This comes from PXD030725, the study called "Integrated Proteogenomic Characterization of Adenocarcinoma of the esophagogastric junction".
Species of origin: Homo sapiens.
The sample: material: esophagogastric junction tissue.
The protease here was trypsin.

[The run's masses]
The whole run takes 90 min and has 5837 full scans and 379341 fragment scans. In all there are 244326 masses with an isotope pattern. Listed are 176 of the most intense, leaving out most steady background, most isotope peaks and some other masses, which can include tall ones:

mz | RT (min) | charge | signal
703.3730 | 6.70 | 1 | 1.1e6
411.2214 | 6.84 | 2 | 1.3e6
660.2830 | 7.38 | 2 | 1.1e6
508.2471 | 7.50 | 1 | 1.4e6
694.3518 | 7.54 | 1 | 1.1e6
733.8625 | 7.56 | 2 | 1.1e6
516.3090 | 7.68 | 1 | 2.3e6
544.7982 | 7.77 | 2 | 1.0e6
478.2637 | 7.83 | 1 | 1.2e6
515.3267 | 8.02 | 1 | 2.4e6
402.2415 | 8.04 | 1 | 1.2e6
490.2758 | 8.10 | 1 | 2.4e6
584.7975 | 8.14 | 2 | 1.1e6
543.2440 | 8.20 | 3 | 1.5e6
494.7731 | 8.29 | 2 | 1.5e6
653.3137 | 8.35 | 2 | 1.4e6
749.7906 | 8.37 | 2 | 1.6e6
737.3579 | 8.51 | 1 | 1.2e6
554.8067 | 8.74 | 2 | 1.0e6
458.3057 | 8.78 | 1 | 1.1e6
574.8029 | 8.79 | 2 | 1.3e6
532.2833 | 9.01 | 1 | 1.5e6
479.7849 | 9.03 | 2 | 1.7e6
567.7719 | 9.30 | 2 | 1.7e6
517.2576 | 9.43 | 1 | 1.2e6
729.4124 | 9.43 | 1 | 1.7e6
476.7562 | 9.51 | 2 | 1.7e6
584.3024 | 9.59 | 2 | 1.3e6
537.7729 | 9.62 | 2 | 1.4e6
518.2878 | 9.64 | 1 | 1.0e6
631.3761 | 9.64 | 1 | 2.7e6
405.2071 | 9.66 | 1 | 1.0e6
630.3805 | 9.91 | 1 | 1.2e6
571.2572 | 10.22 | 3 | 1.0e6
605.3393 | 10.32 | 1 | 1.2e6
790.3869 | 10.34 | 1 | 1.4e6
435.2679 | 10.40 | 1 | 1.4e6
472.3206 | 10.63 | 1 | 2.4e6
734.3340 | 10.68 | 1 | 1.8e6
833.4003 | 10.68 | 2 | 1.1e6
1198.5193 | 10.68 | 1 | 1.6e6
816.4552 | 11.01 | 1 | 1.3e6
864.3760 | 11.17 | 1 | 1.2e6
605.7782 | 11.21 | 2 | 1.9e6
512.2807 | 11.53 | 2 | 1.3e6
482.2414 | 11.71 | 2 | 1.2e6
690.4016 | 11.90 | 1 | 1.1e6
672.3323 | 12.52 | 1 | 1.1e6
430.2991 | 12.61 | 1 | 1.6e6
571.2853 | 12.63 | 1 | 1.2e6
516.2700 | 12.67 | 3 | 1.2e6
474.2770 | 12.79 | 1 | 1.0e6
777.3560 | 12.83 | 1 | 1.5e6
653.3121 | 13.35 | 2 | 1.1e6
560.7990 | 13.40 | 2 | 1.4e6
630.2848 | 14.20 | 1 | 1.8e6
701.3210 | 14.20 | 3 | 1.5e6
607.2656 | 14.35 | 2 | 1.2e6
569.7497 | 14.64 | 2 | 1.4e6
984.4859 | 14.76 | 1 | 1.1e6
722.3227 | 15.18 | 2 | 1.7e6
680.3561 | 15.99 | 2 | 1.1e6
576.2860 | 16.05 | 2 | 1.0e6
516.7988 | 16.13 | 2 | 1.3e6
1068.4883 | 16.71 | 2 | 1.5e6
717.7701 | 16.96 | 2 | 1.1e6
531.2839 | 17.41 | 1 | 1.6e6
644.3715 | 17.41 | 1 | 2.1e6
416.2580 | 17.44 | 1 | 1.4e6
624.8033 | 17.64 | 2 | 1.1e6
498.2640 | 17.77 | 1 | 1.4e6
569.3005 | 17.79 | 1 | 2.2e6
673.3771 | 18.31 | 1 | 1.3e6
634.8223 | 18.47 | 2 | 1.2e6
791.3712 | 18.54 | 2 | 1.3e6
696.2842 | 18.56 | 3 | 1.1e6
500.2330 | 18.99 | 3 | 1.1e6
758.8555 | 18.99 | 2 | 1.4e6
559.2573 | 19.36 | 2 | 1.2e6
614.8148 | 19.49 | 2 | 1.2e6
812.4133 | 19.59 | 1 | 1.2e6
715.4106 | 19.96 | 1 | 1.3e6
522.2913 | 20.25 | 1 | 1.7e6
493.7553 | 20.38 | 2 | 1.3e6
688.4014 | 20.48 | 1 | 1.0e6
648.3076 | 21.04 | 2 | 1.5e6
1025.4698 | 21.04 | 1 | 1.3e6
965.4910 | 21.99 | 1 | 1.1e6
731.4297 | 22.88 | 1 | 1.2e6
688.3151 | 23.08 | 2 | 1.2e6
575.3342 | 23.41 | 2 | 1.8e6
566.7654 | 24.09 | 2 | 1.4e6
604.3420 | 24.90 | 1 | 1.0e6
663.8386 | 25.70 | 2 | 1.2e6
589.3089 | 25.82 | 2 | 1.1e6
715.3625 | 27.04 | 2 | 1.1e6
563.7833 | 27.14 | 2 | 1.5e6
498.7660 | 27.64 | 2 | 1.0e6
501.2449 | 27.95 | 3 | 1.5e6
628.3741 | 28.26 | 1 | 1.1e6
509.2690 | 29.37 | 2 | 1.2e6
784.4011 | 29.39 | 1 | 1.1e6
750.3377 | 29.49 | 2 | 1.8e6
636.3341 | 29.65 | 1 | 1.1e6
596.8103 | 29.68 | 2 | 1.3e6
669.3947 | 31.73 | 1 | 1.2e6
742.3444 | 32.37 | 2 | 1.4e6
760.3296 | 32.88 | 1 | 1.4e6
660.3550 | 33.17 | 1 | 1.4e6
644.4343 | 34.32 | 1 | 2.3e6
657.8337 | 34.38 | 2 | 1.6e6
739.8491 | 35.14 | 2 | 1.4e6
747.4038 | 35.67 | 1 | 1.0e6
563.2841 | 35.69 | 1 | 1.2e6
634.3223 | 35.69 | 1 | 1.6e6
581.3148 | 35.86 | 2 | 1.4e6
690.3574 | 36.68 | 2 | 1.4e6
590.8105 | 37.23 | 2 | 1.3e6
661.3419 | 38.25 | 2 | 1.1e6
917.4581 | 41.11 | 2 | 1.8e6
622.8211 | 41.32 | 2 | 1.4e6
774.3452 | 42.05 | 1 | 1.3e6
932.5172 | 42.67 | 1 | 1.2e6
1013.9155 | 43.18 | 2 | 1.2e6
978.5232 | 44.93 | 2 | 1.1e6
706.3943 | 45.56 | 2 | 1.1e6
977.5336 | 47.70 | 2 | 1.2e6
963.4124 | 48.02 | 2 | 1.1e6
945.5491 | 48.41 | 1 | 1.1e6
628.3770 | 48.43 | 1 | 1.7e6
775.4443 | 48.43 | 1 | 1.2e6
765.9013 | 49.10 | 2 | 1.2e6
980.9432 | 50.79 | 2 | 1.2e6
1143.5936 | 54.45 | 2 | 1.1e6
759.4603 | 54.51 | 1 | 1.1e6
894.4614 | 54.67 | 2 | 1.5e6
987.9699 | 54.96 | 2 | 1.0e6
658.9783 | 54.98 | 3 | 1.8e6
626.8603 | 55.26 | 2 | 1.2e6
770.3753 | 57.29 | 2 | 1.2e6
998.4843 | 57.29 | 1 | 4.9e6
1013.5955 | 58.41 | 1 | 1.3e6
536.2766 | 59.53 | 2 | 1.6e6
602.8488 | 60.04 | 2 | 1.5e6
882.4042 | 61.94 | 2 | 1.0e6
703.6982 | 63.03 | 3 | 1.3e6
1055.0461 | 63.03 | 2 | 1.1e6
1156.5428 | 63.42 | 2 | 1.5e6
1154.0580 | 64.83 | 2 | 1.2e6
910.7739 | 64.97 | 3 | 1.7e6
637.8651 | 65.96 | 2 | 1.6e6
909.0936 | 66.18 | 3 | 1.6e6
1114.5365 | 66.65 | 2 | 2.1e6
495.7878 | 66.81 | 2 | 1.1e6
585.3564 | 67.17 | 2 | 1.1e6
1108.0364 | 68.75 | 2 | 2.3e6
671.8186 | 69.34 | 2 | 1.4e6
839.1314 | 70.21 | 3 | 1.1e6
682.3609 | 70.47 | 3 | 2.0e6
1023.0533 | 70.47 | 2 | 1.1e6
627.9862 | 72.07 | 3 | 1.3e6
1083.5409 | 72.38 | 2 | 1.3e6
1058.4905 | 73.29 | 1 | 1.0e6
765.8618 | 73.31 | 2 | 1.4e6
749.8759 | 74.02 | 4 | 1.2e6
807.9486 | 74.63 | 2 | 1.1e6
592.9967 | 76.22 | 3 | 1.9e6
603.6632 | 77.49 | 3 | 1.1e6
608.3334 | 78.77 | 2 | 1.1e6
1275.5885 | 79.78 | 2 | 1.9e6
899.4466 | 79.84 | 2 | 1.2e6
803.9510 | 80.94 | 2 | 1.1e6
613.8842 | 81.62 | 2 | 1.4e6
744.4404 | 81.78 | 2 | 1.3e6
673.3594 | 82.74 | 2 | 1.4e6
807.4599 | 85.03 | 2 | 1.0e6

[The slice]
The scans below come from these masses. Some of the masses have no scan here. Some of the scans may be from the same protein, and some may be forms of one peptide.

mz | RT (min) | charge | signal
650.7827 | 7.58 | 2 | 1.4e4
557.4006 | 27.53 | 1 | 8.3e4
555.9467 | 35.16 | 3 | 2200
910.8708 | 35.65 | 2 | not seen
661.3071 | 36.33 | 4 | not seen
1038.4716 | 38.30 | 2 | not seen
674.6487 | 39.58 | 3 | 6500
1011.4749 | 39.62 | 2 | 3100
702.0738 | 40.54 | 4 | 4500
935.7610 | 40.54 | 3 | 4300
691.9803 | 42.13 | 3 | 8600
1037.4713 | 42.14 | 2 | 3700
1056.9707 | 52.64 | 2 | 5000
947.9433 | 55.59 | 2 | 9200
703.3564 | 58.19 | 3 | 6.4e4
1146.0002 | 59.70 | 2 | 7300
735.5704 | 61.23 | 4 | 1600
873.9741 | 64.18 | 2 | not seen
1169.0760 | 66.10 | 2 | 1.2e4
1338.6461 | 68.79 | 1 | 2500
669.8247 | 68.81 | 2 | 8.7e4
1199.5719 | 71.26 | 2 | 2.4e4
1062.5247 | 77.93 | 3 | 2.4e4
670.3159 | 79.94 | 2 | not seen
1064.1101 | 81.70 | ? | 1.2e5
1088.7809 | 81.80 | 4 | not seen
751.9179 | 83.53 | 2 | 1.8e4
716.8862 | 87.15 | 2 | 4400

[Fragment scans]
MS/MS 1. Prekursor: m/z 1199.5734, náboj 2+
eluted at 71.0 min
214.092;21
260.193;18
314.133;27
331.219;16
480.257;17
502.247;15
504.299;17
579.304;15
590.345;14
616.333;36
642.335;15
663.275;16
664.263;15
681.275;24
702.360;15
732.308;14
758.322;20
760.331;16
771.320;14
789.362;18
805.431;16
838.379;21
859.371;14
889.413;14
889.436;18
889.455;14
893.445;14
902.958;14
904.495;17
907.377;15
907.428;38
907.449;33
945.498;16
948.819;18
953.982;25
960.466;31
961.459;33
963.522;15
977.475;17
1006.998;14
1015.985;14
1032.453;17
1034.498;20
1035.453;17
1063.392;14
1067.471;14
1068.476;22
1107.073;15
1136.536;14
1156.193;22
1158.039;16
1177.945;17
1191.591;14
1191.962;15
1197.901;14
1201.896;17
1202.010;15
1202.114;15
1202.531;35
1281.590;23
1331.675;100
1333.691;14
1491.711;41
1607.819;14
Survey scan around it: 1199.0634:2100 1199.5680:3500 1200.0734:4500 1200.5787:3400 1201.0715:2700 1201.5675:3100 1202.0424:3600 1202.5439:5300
ID: ETTFN[+0.9840]SLLC[+57.0215]PSGGEVSEELSLK
Confidence in the match: good
Next best: -
Assignments: 260.193 y2, 314.133 b3-H2O, 663.275 b6-H2O, 681.275 b6, 805.431 y7, 889.436 b8-H2O, 902.958 y17²⁺, 904.495 y8, 907.449 b8, 960.466 y18²⁺, 1067.471 b9, 1331.675 y13, 1491.711 y14

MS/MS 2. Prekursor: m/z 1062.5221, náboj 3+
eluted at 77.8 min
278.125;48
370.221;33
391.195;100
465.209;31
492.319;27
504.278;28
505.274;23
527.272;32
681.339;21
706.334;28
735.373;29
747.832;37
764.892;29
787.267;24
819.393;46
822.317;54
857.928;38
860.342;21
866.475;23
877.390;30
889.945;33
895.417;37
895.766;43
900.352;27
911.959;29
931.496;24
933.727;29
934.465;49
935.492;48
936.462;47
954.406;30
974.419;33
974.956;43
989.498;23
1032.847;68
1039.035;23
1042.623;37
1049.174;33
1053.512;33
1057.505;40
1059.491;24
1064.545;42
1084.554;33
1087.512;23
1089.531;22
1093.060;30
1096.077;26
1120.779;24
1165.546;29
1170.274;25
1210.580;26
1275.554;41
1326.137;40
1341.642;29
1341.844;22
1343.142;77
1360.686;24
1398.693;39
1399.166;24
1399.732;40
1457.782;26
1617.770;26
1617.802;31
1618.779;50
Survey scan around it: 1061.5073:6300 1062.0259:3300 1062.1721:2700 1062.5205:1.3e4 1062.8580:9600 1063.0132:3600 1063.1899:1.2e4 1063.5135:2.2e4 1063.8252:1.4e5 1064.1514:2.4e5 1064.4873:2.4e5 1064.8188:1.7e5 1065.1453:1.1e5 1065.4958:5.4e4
ID: YNILPEKEEFPFALGVQTLPQTC[+57.0215]DEPK, carrying a sodium ion in place of a proton (+21.982 Da) at an undetermined site
Confidence in the match: speculative
Next best: -
Assignments: 391.195 b3, 504.278 b4, 860.342 y7-NH3, 935.492 b16²⁺, 974.419 y8, 1087.512 y9, 1341.642 y23²⁺

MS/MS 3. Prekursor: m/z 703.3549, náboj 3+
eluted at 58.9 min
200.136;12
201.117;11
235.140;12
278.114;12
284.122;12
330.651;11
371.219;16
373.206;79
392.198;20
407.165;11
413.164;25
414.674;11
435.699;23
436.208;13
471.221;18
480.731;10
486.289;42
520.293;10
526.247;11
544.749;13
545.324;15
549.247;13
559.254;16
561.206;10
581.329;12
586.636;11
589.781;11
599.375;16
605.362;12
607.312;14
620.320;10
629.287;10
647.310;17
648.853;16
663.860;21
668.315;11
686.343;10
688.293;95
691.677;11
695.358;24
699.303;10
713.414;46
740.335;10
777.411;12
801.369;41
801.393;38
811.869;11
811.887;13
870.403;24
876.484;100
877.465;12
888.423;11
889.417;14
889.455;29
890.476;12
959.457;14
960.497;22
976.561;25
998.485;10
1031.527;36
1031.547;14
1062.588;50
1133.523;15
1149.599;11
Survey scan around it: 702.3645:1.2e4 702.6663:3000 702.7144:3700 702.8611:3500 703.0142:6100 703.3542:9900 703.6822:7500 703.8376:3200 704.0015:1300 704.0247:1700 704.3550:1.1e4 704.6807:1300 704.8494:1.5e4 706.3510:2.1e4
ID: M[+15.9949]KPDAELSASSVYNLLPEK
Confidence in the match: good
Next best: MKP[+15.9949]DAELSASSVYNLLPEK, speculative
The doubt is over which residue is modified.
Assignments (first sequence): 235.140 y4-NH3²⁺, 278.114 YN internal, 284.122 PDA internal, 373.206 y3, 413.164 PDAE internal, 435.699 b8-H2O²⁺, 471.221 b9-H2O²⁺, 486.289 y4, 526.247 PDAEL internal, 559.254 b5, 599.375 y5, 688.293 b6, 713.414 y6, 801.393 b7, 811.887 b15²⁺, 870.403 b8-H2O, 876.484 y7, 888.423 b8, 959.457 b9, 1062.588 y9, 1133.523 b11, 1149.599 y10

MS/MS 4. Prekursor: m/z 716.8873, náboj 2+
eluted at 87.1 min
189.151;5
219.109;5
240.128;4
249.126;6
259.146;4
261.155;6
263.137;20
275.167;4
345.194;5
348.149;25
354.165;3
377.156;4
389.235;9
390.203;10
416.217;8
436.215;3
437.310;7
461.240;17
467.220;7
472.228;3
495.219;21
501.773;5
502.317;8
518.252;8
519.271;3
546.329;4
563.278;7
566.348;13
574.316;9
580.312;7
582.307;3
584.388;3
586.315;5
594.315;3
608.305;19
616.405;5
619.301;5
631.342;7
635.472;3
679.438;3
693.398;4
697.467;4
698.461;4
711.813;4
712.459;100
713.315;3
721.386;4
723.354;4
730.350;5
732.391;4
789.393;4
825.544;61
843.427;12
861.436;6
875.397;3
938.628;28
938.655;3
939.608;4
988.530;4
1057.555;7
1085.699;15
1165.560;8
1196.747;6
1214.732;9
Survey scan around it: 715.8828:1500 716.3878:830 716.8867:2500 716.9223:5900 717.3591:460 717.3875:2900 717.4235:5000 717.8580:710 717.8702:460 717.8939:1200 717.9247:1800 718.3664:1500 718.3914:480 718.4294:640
ID: FLQELTEPVIPF
Confidence in the match: good
Next best: -
Assignments: 261.155 b2, 263.137 y2, 518.252 b4, 631.342 b5, 732.391 b6, 843.427 b7-H2O, 861.436 b7, 1057.555 b9

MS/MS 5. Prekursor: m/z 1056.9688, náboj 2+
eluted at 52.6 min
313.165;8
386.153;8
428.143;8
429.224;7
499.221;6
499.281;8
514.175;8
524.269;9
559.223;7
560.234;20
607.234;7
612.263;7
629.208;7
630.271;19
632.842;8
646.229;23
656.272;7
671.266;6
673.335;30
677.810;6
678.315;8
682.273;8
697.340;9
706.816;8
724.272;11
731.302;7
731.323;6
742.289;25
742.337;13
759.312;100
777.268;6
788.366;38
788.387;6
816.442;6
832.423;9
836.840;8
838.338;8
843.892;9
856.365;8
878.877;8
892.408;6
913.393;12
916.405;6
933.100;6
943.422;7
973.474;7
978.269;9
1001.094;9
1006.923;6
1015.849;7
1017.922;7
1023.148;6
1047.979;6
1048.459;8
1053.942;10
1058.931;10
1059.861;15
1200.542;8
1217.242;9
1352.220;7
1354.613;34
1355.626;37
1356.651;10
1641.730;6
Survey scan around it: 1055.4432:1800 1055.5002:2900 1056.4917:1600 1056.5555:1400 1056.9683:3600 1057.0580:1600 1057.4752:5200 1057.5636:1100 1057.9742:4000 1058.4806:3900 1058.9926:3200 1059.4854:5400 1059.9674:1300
ID: LDENSAEPGPWEDPGTGWR
Confidence in the match: good
Next best: -
Assignments: 612.263 b6-H2O, 630.271 b6, 673.335 y6, 677.810 y12²⁺, 678.315 y12²⁺ isotope, 731.323 a7, 742.289 b7-NH3, 742.337 y13²⁺, 759.312 b7, 788.366 y7, 856.365 b8, 913.393 b9, 1048.459 prec-NH3²⁺, 1200.542 y10, 1354.613 y12, 1355.626 y12 isotope, 1641.730 y15

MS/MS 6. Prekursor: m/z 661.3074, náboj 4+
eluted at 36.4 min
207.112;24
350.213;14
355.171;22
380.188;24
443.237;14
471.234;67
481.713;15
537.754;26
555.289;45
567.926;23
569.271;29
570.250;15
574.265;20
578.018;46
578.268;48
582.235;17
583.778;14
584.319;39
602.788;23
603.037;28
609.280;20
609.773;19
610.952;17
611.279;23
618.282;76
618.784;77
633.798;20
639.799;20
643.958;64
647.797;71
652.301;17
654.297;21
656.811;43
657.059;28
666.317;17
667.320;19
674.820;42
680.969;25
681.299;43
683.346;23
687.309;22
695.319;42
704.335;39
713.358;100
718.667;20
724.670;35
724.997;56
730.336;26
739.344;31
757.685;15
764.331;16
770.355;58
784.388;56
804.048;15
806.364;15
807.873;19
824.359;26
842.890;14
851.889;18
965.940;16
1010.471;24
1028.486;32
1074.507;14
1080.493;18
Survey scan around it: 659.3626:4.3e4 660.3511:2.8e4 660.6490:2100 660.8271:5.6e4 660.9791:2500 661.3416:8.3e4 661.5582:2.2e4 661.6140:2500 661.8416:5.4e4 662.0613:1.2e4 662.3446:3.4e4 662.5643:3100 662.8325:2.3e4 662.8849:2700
ID: SFVHLEPMSHELPC[+57.0215]GHTQTVQAH
Confidence in the match: firm
Next best: -
Assignments: 207.112 a2, 355.171 y3, 443.237 a4, 471.234 b4, 555.289 y5, 567.926 y15³⁺, 574.265 b10-H2O²⁺, 578.018 y20⁴⁺, 578.268 y20⁴⁺ isotope, 582.235 PMSHE internal, 584.319 b5, 602.788 y21⁴⁺, 603.037 y21⁴⁺ isotope, 609.280 y11-H2O²⁺, 609.773 y11-NH3²⁺, 618.282 y11²⁺, 618.784 y11²⁺ isotope, 643.958 y17³⁺, 647.797 b11²⁺, 656.811 prec-H2O⁴⁺, 657.059 prec-NH3⁴⁺, 666.317 y6-NH3, 674.820 y12²⁺, 683.346 y6, 695.319 PMSHEL internal, 704.335 b12²⁺, 713.358 b6, 724.670 y19³⁺, 730.336 b19³⁺, 739.344 y13²⁺, 770.355 y20³⁺, 784.388 y7, 807.873 y14²⁺, 842.890 y15-NH3²⁺, 1010.471 b9-H2O, 1028.486 b9

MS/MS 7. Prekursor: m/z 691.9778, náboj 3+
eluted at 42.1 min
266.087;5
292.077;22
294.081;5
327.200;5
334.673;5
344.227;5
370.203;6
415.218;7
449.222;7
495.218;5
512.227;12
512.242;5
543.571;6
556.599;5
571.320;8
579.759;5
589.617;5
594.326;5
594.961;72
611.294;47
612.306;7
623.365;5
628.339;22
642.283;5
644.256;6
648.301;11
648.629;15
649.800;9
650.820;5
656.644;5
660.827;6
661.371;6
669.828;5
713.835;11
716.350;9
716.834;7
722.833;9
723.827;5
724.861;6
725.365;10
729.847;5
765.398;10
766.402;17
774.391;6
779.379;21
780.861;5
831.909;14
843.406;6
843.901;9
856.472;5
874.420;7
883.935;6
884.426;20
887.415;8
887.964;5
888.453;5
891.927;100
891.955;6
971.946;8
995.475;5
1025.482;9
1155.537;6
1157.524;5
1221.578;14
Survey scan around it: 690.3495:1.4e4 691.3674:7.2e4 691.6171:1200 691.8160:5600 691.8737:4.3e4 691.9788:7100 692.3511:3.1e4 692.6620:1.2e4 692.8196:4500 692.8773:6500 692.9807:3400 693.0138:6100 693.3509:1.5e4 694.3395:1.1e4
ID: MC[+57.0215]PQLQQYEMHGPEGLR
Confidence in the match: firm
Next best: -
Assignments: 292.077 b2, 571.320 y5, 594.961 y15³⁺, 628.339 y6, 648.301 y16³⁺, 649.800 y11-H2O²⁺, 713.835 y12-H2O²⁺, 722.833 y12²⁺, 765.398 y7, 779.379 y13²⁺, 843.406 y14²⁺, 843.901 y14²⁺ isotope, 891.927 y15²⁺, 971.946 y16²⁺, 1025.482 y9

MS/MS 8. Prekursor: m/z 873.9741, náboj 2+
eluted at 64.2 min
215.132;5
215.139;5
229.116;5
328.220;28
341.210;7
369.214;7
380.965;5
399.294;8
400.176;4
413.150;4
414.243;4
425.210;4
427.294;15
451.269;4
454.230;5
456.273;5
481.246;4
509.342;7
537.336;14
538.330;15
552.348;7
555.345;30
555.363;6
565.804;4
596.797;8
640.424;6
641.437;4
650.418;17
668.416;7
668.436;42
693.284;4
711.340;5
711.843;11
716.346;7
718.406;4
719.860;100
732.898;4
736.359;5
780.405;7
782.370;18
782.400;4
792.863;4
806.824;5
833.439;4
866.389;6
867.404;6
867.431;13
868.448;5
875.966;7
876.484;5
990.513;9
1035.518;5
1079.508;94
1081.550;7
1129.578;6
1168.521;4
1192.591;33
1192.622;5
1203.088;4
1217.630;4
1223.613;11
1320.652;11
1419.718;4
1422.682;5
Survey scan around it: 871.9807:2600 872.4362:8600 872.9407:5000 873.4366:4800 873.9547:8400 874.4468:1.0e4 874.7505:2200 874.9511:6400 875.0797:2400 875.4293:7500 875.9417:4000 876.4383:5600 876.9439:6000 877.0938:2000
ID: TLLVQLPDSNYNTLR
Confidence in the match: firm
Next best: -
Assignments: 215.139 b2, 328.220 b3, 399.294 a4, 425.210 y7-H2O²⁺, 427.294 b4, 454.230 QLPD internal, 537.336 b5-H2O, 538.330 b5-NH3, 555.345 b5, 596.797 y10²⁺, 650.418 b6-H2O, 668.436 b6, 780.405 y6, 867.431 y7, 1079.508 y9, 1192.591 y10, 1320.652 y11, 1419.718 y12

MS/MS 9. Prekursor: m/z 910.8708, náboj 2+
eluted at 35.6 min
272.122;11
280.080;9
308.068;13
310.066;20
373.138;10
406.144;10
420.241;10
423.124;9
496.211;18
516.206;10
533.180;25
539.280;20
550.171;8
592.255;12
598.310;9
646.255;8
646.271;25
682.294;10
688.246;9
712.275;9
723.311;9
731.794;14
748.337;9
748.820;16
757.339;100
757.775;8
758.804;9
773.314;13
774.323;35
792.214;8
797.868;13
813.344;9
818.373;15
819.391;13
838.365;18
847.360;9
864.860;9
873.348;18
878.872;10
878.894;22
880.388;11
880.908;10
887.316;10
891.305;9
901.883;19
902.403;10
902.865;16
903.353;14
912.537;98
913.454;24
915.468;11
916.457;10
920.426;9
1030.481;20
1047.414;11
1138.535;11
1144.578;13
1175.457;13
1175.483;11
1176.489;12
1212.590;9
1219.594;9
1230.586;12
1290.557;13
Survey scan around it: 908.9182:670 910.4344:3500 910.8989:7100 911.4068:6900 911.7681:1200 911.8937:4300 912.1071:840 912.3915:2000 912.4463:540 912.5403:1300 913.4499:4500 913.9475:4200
ID: M[+15.9949]C[+57.0215]PQLQQYEMHGPEG
Confidence in the match: firm
Next best: -
Assignments: 280.080 a2, 308.068 b2, 496.211 y5, 533.180 b4, 646.271 b5, 731.794 b11²⁺, 748.337 y13-H2O²⁺, 748.820 y13-NH3²⁺, 757.339 y13²⁺, 774.323 b6, 864.860 b14-NH3²⁺, 873.348 b14²⁺, 878.872 prec-CH4SO²⁺, 901.883 prec-H2O²⁺, 902.403 b7, 1047.414 y9, 1175.483 y10, 1176.489 b9-H2O

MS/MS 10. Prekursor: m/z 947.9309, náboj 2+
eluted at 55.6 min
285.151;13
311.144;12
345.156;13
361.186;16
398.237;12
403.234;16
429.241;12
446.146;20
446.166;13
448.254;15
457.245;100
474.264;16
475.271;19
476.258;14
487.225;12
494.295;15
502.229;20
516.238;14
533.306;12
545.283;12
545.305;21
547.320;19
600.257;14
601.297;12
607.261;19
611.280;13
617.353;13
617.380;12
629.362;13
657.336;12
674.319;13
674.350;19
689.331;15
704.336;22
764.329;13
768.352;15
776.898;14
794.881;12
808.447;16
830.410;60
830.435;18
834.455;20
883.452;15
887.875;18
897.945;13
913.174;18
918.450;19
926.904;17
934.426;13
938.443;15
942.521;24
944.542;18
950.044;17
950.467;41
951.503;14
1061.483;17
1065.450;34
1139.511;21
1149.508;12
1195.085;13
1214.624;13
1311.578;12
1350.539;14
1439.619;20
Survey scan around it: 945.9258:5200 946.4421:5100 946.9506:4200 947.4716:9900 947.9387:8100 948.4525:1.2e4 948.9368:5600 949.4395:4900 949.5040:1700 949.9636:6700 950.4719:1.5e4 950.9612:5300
ID: AFAALAEC[+57.0215]C[+57.0215]APFEPGQR
Confidence in the match: good
Next best: -
Assignments: 361.186 b4, 403.234 FAAL internal, 457.245 y4, 474.264 b5, 545.305 b6, 674.350 b7, 830.410 y7, 883.452 y8-H2O, 1061.483 y9, 1065.450 b10, 1350.539 y11

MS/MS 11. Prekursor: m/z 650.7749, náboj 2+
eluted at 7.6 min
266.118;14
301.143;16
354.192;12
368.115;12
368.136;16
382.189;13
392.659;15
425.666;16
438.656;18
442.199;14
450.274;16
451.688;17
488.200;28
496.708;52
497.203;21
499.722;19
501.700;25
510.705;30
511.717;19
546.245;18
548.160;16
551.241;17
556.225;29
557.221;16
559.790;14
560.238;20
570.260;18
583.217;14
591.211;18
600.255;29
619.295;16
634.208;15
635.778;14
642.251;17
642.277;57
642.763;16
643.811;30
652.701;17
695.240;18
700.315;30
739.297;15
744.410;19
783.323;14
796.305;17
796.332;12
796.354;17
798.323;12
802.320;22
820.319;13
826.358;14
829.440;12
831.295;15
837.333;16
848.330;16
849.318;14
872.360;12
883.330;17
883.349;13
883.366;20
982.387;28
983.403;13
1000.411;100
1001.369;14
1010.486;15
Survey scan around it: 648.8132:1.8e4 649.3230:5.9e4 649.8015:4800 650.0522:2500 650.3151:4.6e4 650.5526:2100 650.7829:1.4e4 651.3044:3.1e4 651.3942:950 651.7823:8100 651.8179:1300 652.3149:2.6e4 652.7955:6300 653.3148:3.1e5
ID: TAQEGDHGSHVY
Confidence in the match: firm
Next best: -
Assignments: 501.700 b10-H2O²⁺, 510.705 b10²⁺, 551.241 b11-H2O²⁺, 556.225 y10-NH3²⁺, 560.238 b11²⁺, 600.255 y11²⁺, 642.277 prec-NH3²⁺, 739.297 b7, 796.332 b8, 883.349 b9, 982.387 y9-H2O, 1000.411 y9

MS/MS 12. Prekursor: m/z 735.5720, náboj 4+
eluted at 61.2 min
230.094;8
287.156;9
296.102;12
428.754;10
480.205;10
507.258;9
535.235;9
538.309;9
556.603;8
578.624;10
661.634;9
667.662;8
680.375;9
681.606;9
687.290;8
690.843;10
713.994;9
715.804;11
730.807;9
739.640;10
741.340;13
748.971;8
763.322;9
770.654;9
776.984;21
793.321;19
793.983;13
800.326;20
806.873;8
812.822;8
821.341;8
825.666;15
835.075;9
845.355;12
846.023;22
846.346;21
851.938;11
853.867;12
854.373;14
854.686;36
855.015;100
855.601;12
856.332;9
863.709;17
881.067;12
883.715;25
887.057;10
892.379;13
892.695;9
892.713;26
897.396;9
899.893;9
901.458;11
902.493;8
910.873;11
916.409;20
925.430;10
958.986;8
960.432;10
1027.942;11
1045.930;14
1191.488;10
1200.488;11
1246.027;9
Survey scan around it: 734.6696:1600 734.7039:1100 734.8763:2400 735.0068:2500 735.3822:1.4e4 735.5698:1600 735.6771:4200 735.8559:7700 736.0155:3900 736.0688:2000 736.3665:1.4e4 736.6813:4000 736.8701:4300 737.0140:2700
ID: SPC[+57.0215]YGYQWVSEEHEEAHHTAYLVF
Confidence in the match: speculative
Next best: -
Assignments: 800.326 b20³⁺, 854.686 b21³⁺, 855.015 b21³⁺ isotope, 856.332 b7, 892.379 b22³⁺, 892.713 b22³⁺ isotope, 899.893 y15²⁺, 1191.488 b20-NH3²⁺

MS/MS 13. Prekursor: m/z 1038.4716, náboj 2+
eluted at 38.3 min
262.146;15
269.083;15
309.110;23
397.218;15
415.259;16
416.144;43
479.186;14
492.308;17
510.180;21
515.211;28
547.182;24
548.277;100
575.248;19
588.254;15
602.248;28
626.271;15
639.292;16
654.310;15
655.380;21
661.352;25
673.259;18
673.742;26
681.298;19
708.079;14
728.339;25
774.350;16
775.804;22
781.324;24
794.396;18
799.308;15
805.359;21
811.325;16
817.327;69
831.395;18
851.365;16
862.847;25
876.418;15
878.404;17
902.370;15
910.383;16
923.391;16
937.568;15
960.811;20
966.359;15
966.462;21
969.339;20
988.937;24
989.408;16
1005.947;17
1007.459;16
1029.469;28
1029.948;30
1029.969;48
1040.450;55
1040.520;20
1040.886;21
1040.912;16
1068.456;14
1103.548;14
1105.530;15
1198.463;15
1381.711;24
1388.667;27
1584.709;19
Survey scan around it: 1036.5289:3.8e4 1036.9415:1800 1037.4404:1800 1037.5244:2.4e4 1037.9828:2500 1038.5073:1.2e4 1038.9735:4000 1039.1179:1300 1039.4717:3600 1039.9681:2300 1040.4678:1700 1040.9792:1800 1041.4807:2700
ID: DGGGEVSSQGPEDSLLGTQSR
Confidence in the match: good
Next best: -
Assignments: 262.146 y2, 269.083 b4-H2O, 416.144 b5, 515.211 b6, 548.277 y5, 602.248 b7, 661.352 y6, 799.308 b9-H2O, 817.327 b9, 1029.469 prec-H2O²⁺, 1029.969 prec-NH3²⁺, 1105.530 y10, 1198.463 b13-NH3

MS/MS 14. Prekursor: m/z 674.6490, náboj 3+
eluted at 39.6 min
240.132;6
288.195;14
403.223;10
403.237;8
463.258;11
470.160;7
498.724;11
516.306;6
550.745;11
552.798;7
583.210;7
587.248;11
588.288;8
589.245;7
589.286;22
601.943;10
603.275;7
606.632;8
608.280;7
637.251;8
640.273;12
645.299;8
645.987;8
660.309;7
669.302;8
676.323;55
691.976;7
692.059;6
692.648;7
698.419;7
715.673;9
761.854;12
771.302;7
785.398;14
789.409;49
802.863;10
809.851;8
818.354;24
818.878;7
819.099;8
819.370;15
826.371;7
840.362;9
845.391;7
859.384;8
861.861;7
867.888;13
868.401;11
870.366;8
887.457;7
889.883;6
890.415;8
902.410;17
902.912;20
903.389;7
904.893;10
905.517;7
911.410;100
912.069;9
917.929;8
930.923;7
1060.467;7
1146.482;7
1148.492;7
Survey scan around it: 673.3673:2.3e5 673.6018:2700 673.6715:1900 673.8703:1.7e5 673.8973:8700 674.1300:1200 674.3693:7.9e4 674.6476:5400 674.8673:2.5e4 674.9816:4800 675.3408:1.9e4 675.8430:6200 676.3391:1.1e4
ID: SISVNSDHETYLSADDLR
Confidence in the match: firm
Next best: -
Assignments: 288.195 y2, 403.223 y3, 588.288 b6, 589.286 y5, 660.309 y11²⁺, 676.323 y6, 789.409 y7, 809.851 y14-NH3²⁺, 818.354 y14²⁺, 840.362 b8, 859.384 y15-NH3²⁺, 867.888 b16²⁺, 902.410 y16-H2O²⁺, 902.912 y16-NH3²⁺, 911.410 y16²⁺

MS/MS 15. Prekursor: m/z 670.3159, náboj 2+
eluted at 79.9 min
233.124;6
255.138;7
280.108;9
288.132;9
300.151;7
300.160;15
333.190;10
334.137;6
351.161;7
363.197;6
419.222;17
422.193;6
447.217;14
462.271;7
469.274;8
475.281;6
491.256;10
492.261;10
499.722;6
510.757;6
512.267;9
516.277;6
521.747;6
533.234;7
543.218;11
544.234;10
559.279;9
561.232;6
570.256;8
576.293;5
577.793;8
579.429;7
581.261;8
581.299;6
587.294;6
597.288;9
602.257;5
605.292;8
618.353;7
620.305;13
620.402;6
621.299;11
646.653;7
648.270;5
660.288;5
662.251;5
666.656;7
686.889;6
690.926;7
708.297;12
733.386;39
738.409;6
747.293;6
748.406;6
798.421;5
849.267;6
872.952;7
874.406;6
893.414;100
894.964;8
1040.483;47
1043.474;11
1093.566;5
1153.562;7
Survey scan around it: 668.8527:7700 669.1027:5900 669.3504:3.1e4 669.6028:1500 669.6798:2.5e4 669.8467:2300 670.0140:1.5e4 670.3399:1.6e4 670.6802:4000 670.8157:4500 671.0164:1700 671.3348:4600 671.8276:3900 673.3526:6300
ID: N[+0.9840]ALFC[+57.0215]LESAWK
Confidence in the match: good
Next best: -
Assignments: 300.160 b3, 333.190 y2, 447.217 b4, 491.256 y4, 620.305 y5, 733.386 y6, 893.414 y7, 1040.483 y8, 1153.562 y9

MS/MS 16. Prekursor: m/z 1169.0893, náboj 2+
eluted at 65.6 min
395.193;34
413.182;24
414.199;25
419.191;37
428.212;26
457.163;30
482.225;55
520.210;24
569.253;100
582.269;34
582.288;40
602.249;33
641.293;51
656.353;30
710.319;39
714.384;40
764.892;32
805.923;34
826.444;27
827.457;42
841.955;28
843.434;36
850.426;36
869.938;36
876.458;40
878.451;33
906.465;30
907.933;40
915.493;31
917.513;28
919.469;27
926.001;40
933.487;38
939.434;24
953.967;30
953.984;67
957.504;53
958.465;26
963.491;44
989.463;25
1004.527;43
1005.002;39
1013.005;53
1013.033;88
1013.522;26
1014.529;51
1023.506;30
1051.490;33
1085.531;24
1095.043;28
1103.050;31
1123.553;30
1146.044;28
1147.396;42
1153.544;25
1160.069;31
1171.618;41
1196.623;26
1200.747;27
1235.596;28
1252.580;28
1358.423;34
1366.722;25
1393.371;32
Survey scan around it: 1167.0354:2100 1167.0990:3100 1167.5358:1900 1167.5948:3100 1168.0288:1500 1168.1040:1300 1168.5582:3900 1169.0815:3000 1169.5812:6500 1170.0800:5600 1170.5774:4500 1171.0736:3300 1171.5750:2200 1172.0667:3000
ID: AVDQSVLLMKPDAELSASSVYN
Confidence in the match: fair
Next best: -
Assignments: 395.193 y3, 414.199 b4, 482.225 y4, 569.253 y5, 582.288 b6-H2O, 805.923 b15²⁺, 876.458 b17-NH3²⁺, 919.469 b18-H2O²⁺, 953.984 y18-NH3²⁺, 957.504 b9, 963.491 b19-NH3²⁺, 1013.005 b20-NH3²⁺, 1103.050 b21²⁺, 1160.069 prec-H2O²⁺, 1252.580 y12

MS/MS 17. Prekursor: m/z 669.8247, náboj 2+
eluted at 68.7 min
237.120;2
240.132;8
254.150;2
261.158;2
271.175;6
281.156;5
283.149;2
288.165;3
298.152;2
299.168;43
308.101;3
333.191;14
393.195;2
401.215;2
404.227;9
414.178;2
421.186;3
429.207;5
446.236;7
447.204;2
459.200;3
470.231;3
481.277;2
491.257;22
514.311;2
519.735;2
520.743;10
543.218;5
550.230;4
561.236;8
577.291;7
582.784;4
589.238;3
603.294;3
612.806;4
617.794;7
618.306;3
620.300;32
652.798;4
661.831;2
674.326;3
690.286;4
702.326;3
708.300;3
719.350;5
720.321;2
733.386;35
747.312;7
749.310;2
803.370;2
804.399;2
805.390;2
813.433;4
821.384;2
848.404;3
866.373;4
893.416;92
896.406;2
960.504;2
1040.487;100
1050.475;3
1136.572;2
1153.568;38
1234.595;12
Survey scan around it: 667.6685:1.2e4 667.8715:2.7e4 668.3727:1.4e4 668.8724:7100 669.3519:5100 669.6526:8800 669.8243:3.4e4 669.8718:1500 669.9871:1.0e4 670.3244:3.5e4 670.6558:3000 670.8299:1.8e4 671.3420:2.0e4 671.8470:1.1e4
Relative to scan 15, the neutral mass is about 0.98 Da lighter. Shared peaks include that scan's y2, y4, y5, y6, y7, y8 and y9. Moved by the same mass: that scan's b4 to 446.236.
ID: NALFC[+57.0215]LESAWK
Confidence in the match: firm
Next best: -
Assignments: 261.158 LF internal, 271.175 a3, 281.156 b3-H2O, 299.168 b3, 333.191 y2, 404.227 y3, 421.186 LFC[+57.0215] internal, 429.207 b4-NH3, 446.236 b4, 447.204 y7²⁺, 491.257 y4, 520.743 y8²⁺, 550.230 FC[+57.0215]LE internal, 577.291 y9²⁺, 589.238 b5-NH3, 612.806 y10²⁺, 620.300 y5, 702.326 b6-NH3, 719.350 b6, 733.386 y6, 848.404 b7, 893.416 y7, 1040.487 y8, 1153.568 y9

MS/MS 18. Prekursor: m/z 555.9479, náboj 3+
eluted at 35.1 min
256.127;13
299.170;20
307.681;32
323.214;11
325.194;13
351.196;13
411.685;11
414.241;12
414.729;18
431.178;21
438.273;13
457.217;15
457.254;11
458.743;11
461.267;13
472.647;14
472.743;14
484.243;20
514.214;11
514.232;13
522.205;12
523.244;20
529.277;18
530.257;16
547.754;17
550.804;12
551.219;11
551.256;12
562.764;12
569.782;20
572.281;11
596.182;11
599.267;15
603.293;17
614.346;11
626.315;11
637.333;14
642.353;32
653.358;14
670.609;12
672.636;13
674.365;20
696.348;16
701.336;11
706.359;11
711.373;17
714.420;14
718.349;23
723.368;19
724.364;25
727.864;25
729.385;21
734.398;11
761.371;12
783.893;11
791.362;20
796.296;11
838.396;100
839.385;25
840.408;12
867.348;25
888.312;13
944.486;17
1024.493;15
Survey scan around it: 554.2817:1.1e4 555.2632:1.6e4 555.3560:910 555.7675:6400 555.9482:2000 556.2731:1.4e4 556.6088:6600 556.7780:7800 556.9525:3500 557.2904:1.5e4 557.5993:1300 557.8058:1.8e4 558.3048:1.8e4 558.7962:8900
ID: RKDEISVDSLDFNK
Confidence in the match: good
Next best: -
Assignments: 414.729 b7²⁺, 431.178 DSLD internal, 523.244 y4, 529.277 b4, 642.353 b5, 711.373 b6-H2O, 723.368 y6, 729.385 b6, 838.396 y7, 1024.493 y9

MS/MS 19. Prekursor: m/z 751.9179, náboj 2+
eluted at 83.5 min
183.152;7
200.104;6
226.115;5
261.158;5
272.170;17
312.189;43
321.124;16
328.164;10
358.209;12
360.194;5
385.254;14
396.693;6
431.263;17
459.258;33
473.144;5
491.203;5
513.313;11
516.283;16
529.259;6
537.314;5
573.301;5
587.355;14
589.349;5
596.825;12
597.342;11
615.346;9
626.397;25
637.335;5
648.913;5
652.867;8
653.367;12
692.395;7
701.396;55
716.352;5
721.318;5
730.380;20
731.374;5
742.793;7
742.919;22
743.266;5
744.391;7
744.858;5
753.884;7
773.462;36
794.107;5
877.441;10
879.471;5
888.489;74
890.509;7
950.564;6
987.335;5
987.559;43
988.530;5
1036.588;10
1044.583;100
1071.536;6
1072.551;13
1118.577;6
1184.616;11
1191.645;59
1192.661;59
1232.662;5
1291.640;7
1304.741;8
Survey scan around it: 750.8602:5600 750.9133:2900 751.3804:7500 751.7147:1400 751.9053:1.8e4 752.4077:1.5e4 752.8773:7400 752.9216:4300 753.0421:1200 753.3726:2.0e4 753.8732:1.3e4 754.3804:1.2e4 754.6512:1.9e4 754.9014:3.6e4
ID: TPLFGVDFLQLPR
Confidence in the match: firm
Next best: -
Assignments: 261.158 LF internal, 272.170 y2, 312.189 b3, 358.209 PLF internal, 385.254 y3, 431.263 a4, 459.258 b4, 513.313 y4, 516.283 b5, 587.355 a6, 597.342 b6-H2O, 615.346 b6, 626.397 y5, 652.867 y11²⁺, 653.367 y11²⁺ isotope, 692.395 y12-H2O²⁺, 701.396 y12²⁺, 730.380 b7, 742.919 prec-H2O²⁺, 773.462 y6, 877.441 b8, 888.489 y7, 987.559 y8, 1044.583 y9, 1118.577 b10, 1191.645 y10, 1304.741 y11

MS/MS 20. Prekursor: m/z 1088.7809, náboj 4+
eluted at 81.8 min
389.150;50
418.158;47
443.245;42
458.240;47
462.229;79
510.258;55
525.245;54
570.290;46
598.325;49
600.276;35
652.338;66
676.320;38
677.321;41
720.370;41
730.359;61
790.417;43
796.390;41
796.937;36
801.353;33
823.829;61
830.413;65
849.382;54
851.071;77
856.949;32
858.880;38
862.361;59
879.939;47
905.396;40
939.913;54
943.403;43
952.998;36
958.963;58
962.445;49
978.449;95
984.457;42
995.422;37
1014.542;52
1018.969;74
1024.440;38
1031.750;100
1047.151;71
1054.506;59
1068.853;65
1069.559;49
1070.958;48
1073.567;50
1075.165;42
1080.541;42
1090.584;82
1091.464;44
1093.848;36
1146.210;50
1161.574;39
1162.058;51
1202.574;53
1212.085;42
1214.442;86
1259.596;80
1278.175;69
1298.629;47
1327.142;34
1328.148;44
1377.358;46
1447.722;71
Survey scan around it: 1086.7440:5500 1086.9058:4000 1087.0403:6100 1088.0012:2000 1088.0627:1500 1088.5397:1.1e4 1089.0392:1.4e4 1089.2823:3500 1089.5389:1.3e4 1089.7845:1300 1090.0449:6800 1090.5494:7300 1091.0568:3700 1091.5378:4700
ID: SFNIVDIKPANMEELTEVITAAEFHPHQC[+57.0215]NVFVYSSSK
Confidence in the match: tentative
Next best: -
Assignments: 462.229 b4, 652.338 y6-H2O, 676.320 b6, 730.359 b13²⁺, 1014.542 b9, 1018.969 y17²⁺, 1054.506 y18²⁺, 1146.210 b30³⁺, 1161.574 y20²⁺, 1202.574 y21-NH3²⁺

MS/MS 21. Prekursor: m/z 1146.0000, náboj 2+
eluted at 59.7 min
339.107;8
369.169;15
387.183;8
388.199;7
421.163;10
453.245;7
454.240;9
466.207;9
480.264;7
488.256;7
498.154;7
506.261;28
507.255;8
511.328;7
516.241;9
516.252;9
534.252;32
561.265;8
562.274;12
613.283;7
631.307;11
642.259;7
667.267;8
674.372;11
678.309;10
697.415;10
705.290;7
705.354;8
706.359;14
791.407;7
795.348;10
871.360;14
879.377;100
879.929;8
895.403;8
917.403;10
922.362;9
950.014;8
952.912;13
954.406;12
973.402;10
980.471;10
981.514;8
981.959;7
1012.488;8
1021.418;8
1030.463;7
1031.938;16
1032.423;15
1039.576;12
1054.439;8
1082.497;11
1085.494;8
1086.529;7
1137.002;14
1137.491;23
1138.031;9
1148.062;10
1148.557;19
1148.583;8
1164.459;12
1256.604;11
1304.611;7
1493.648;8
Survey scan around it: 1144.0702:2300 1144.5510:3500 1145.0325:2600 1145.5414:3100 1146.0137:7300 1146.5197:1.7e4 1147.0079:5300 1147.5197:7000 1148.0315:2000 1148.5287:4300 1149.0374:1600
ID: DLTGFPGPLNDQDN[+0.9840]EDC[+57.0215]INR
Confidence in the match: tentative
Next best: DLTGFPGPLNDQ[+0.9840]DNEDC[+57.0215]INR, speculative
The doubt is over which residue is modified.
Assignments (first sequence): 387.183 b4, 506.261 a5, 516.241 b5-H2O, 534.252 b5, 562.274 y4, 631.307 b6, 879.377 y15²⁺, 952.912 y16²⁺, 1031.938 y18²⁺, 1137.002 prec-H2O²⁺, 1137.491 prec-NH3²⁺, 1164.459 y9

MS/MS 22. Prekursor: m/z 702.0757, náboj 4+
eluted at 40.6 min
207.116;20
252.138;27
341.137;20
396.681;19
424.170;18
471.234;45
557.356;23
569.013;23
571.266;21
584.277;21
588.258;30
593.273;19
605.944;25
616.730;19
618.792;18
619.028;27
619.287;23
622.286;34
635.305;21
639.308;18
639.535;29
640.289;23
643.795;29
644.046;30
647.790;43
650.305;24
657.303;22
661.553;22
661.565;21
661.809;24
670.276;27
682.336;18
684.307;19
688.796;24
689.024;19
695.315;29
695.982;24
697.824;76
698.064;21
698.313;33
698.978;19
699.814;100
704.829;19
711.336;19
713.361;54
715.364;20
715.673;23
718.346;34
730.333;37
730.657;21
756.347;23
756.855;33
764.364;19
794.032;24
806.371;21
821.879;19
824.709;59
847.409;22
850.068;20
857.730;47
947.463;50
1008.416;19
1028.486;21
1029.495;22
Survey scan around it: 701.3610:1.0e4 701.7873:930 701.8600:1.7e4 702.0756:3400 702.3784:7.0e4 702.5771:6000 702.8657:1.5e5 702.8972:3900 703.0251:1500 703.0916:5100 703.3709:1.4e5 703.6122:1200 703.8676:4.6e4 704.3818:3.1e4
Against scan 6, the neutral mass is about 163.07 Da heavier. Shared peaks include that scan's b4, b6, b9, b11²⁺ and b19³⁺. Shifted by that mass, divided by the ion's charge: scan 6's y5 to 718.346 (y6 here), y7 to 947.463 (y8 here), y11²⁺ to 699.814 (y12²⁺ here), y12²⁺ to 756.347 (y13²⁺ here), y15³⁺ to 622.286 (y16³⁺ here).
ID: SFVHLEPMSHELPC[+57.0215]GHTQTVQAHY
Confidence in the match: firm
Next best: -
Assignments: 207.116 a2, 471.234 b4, 571.266 y10²⁺, 593.273 y15³⁺, 622.286 y16³⁺, 647.790 b11²⁺, 695.315 PMSHEL internal, 697.824 prec-NH3⁴⁺, 698.313 y18³⁺, 699.814 y12²⁺, 713.361 b6, 718.346 y6, 730.333 b19³⁺, 756.347 y13²⁺, 756.855 y13²⁺ isotope, 824.709 y21³⁺, 857.730 y22³⁺, 947.463 y8, 1028.486 b9, 1029.495 b9 isotope

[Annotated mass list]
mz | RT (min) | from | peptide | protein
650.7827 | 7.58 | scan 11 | TAQEGDHGSHVY | A2M
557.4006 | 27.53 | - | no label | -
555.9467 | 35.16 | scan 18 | RKDEISVDSLDFNK | PPP2R2D
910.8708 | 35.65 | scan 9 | M[+15.9949]C[+57.0215]PQLQQYEMHGPEG | A2M
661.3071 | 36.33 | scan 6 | SFVHLEPMSHELPC[+57.0215]GHTQTVQAH | A2M
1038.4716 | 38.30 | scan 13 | DGGGEVSSQGPEDSLLGTQSR | GMIP
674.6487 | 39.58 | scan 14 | SISVNSDHETYLSADDLR | PPP2R2D
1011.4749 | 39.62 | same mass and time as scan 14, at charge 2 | SISVNSDHETYLSADDLR | PPP2R2D
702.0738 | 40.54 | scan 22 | SFVHLEPMSHELPC[+57.0215]GHTQTVQAHY | A2M
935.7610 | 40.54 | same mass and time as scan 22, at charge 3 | SFVHLEPMSHELPC[+57.0215]GHTQTVQAHY | A2M
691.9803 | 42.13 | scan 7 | MC[+57.0215]PQLQQYEMHGPEGLR | A2M
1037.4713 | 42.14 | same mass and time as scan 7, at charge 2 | MC[+57.0215]PQLQQYEMHGPEGLR | A2M
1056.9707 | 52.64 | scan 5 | LDENSAEPGPWEDPGTGWR | GMIP
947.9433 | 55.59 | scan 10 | AFAALAEC[+57.0215]C[+57.0215]APFEPGQR | GMIP
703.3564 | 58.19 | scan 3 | M[+15.9949]KPDAELSASSVYNLLPEK (site uncertain) | A2M
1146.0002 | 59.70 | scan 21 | DLTGFPGPLNDQDN[+0.9840]EDC[+57.0215]INR (uncertain) | A2M, if the peptide is right
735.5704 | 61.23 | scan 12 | SPC[+57.0215]YGYQWVSEEHEEAHHTAYLVF (only a guess) | A2M, if the peptide is right
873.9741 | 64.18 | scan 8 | TLLVQLPDSNYNTLR | GMIP
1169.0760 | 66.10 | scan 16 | AVDQSVLLMKPDAELSASSVYN (uncertain) | A2M, if the peptide is right
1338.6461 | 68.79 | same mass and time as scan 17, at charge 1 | NALFC[+57.0215]LESAWK | A2M
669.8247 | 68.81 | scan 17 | NALFC[+57.0215]LESAWK | A2M
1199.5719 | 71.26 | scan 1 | ETTFN[+0.9840]SLLC[+57.0215]PSGGEVSEELSLK | A2M
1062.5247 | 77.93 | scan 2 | YNILPEKEEFPFALGVQTLPQTC[+57.0215]DEPK with a sodium ion in place of a proton (+21.982 Da); the site is not settled (only a guess) | A2M, if the peptide is right
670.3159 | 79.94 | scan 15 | N[+0.9840]ALFC[+57.0215]LESAWK | A2M
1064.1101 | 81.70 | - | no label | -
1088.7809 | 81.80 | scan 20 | SFNIVDIKPANMEELTEVITAAEFHPHQC[+57.0215]NVFVYSSSK (uncertain) | PPP2R2D, if the peptide is right
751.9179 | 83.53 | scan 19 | TPLFGVDFLQLPR | GMIP
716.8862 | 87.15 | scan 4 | FLQELTEPVIPF | GMIP

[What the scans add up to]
- Scans 1, 3, 6, 7, 9, 11, 15, 17 and 22: 8 peptides of Alpha-2-macroglobulin (A2M, P01023). These scans cover residues 457-480, 607-625, 688-704, 913-934 and 1123-1145 of its 1474 residues. Scans 2, 12, 16 and 21 may belong here too.
- Scans 4, 5, 8, 10, 13 and 19: 6 peptides of GEM-interacting protein (GMIP, Q9P107). These scans cover residues 328-344, 392-410, 546-558, 626-637, 673-687 and 842-862 of its 970 residues.
- Scans 14 and 18: 2 peptides of Serine/threonine-protein phosphatase 2A 55 kDa regulatory subunit B delta isoform (PPP2R2D, Q66LE6). These scans cover residues 188-205 and 410-423 of its 453 residues. Scan 20 may belong here too.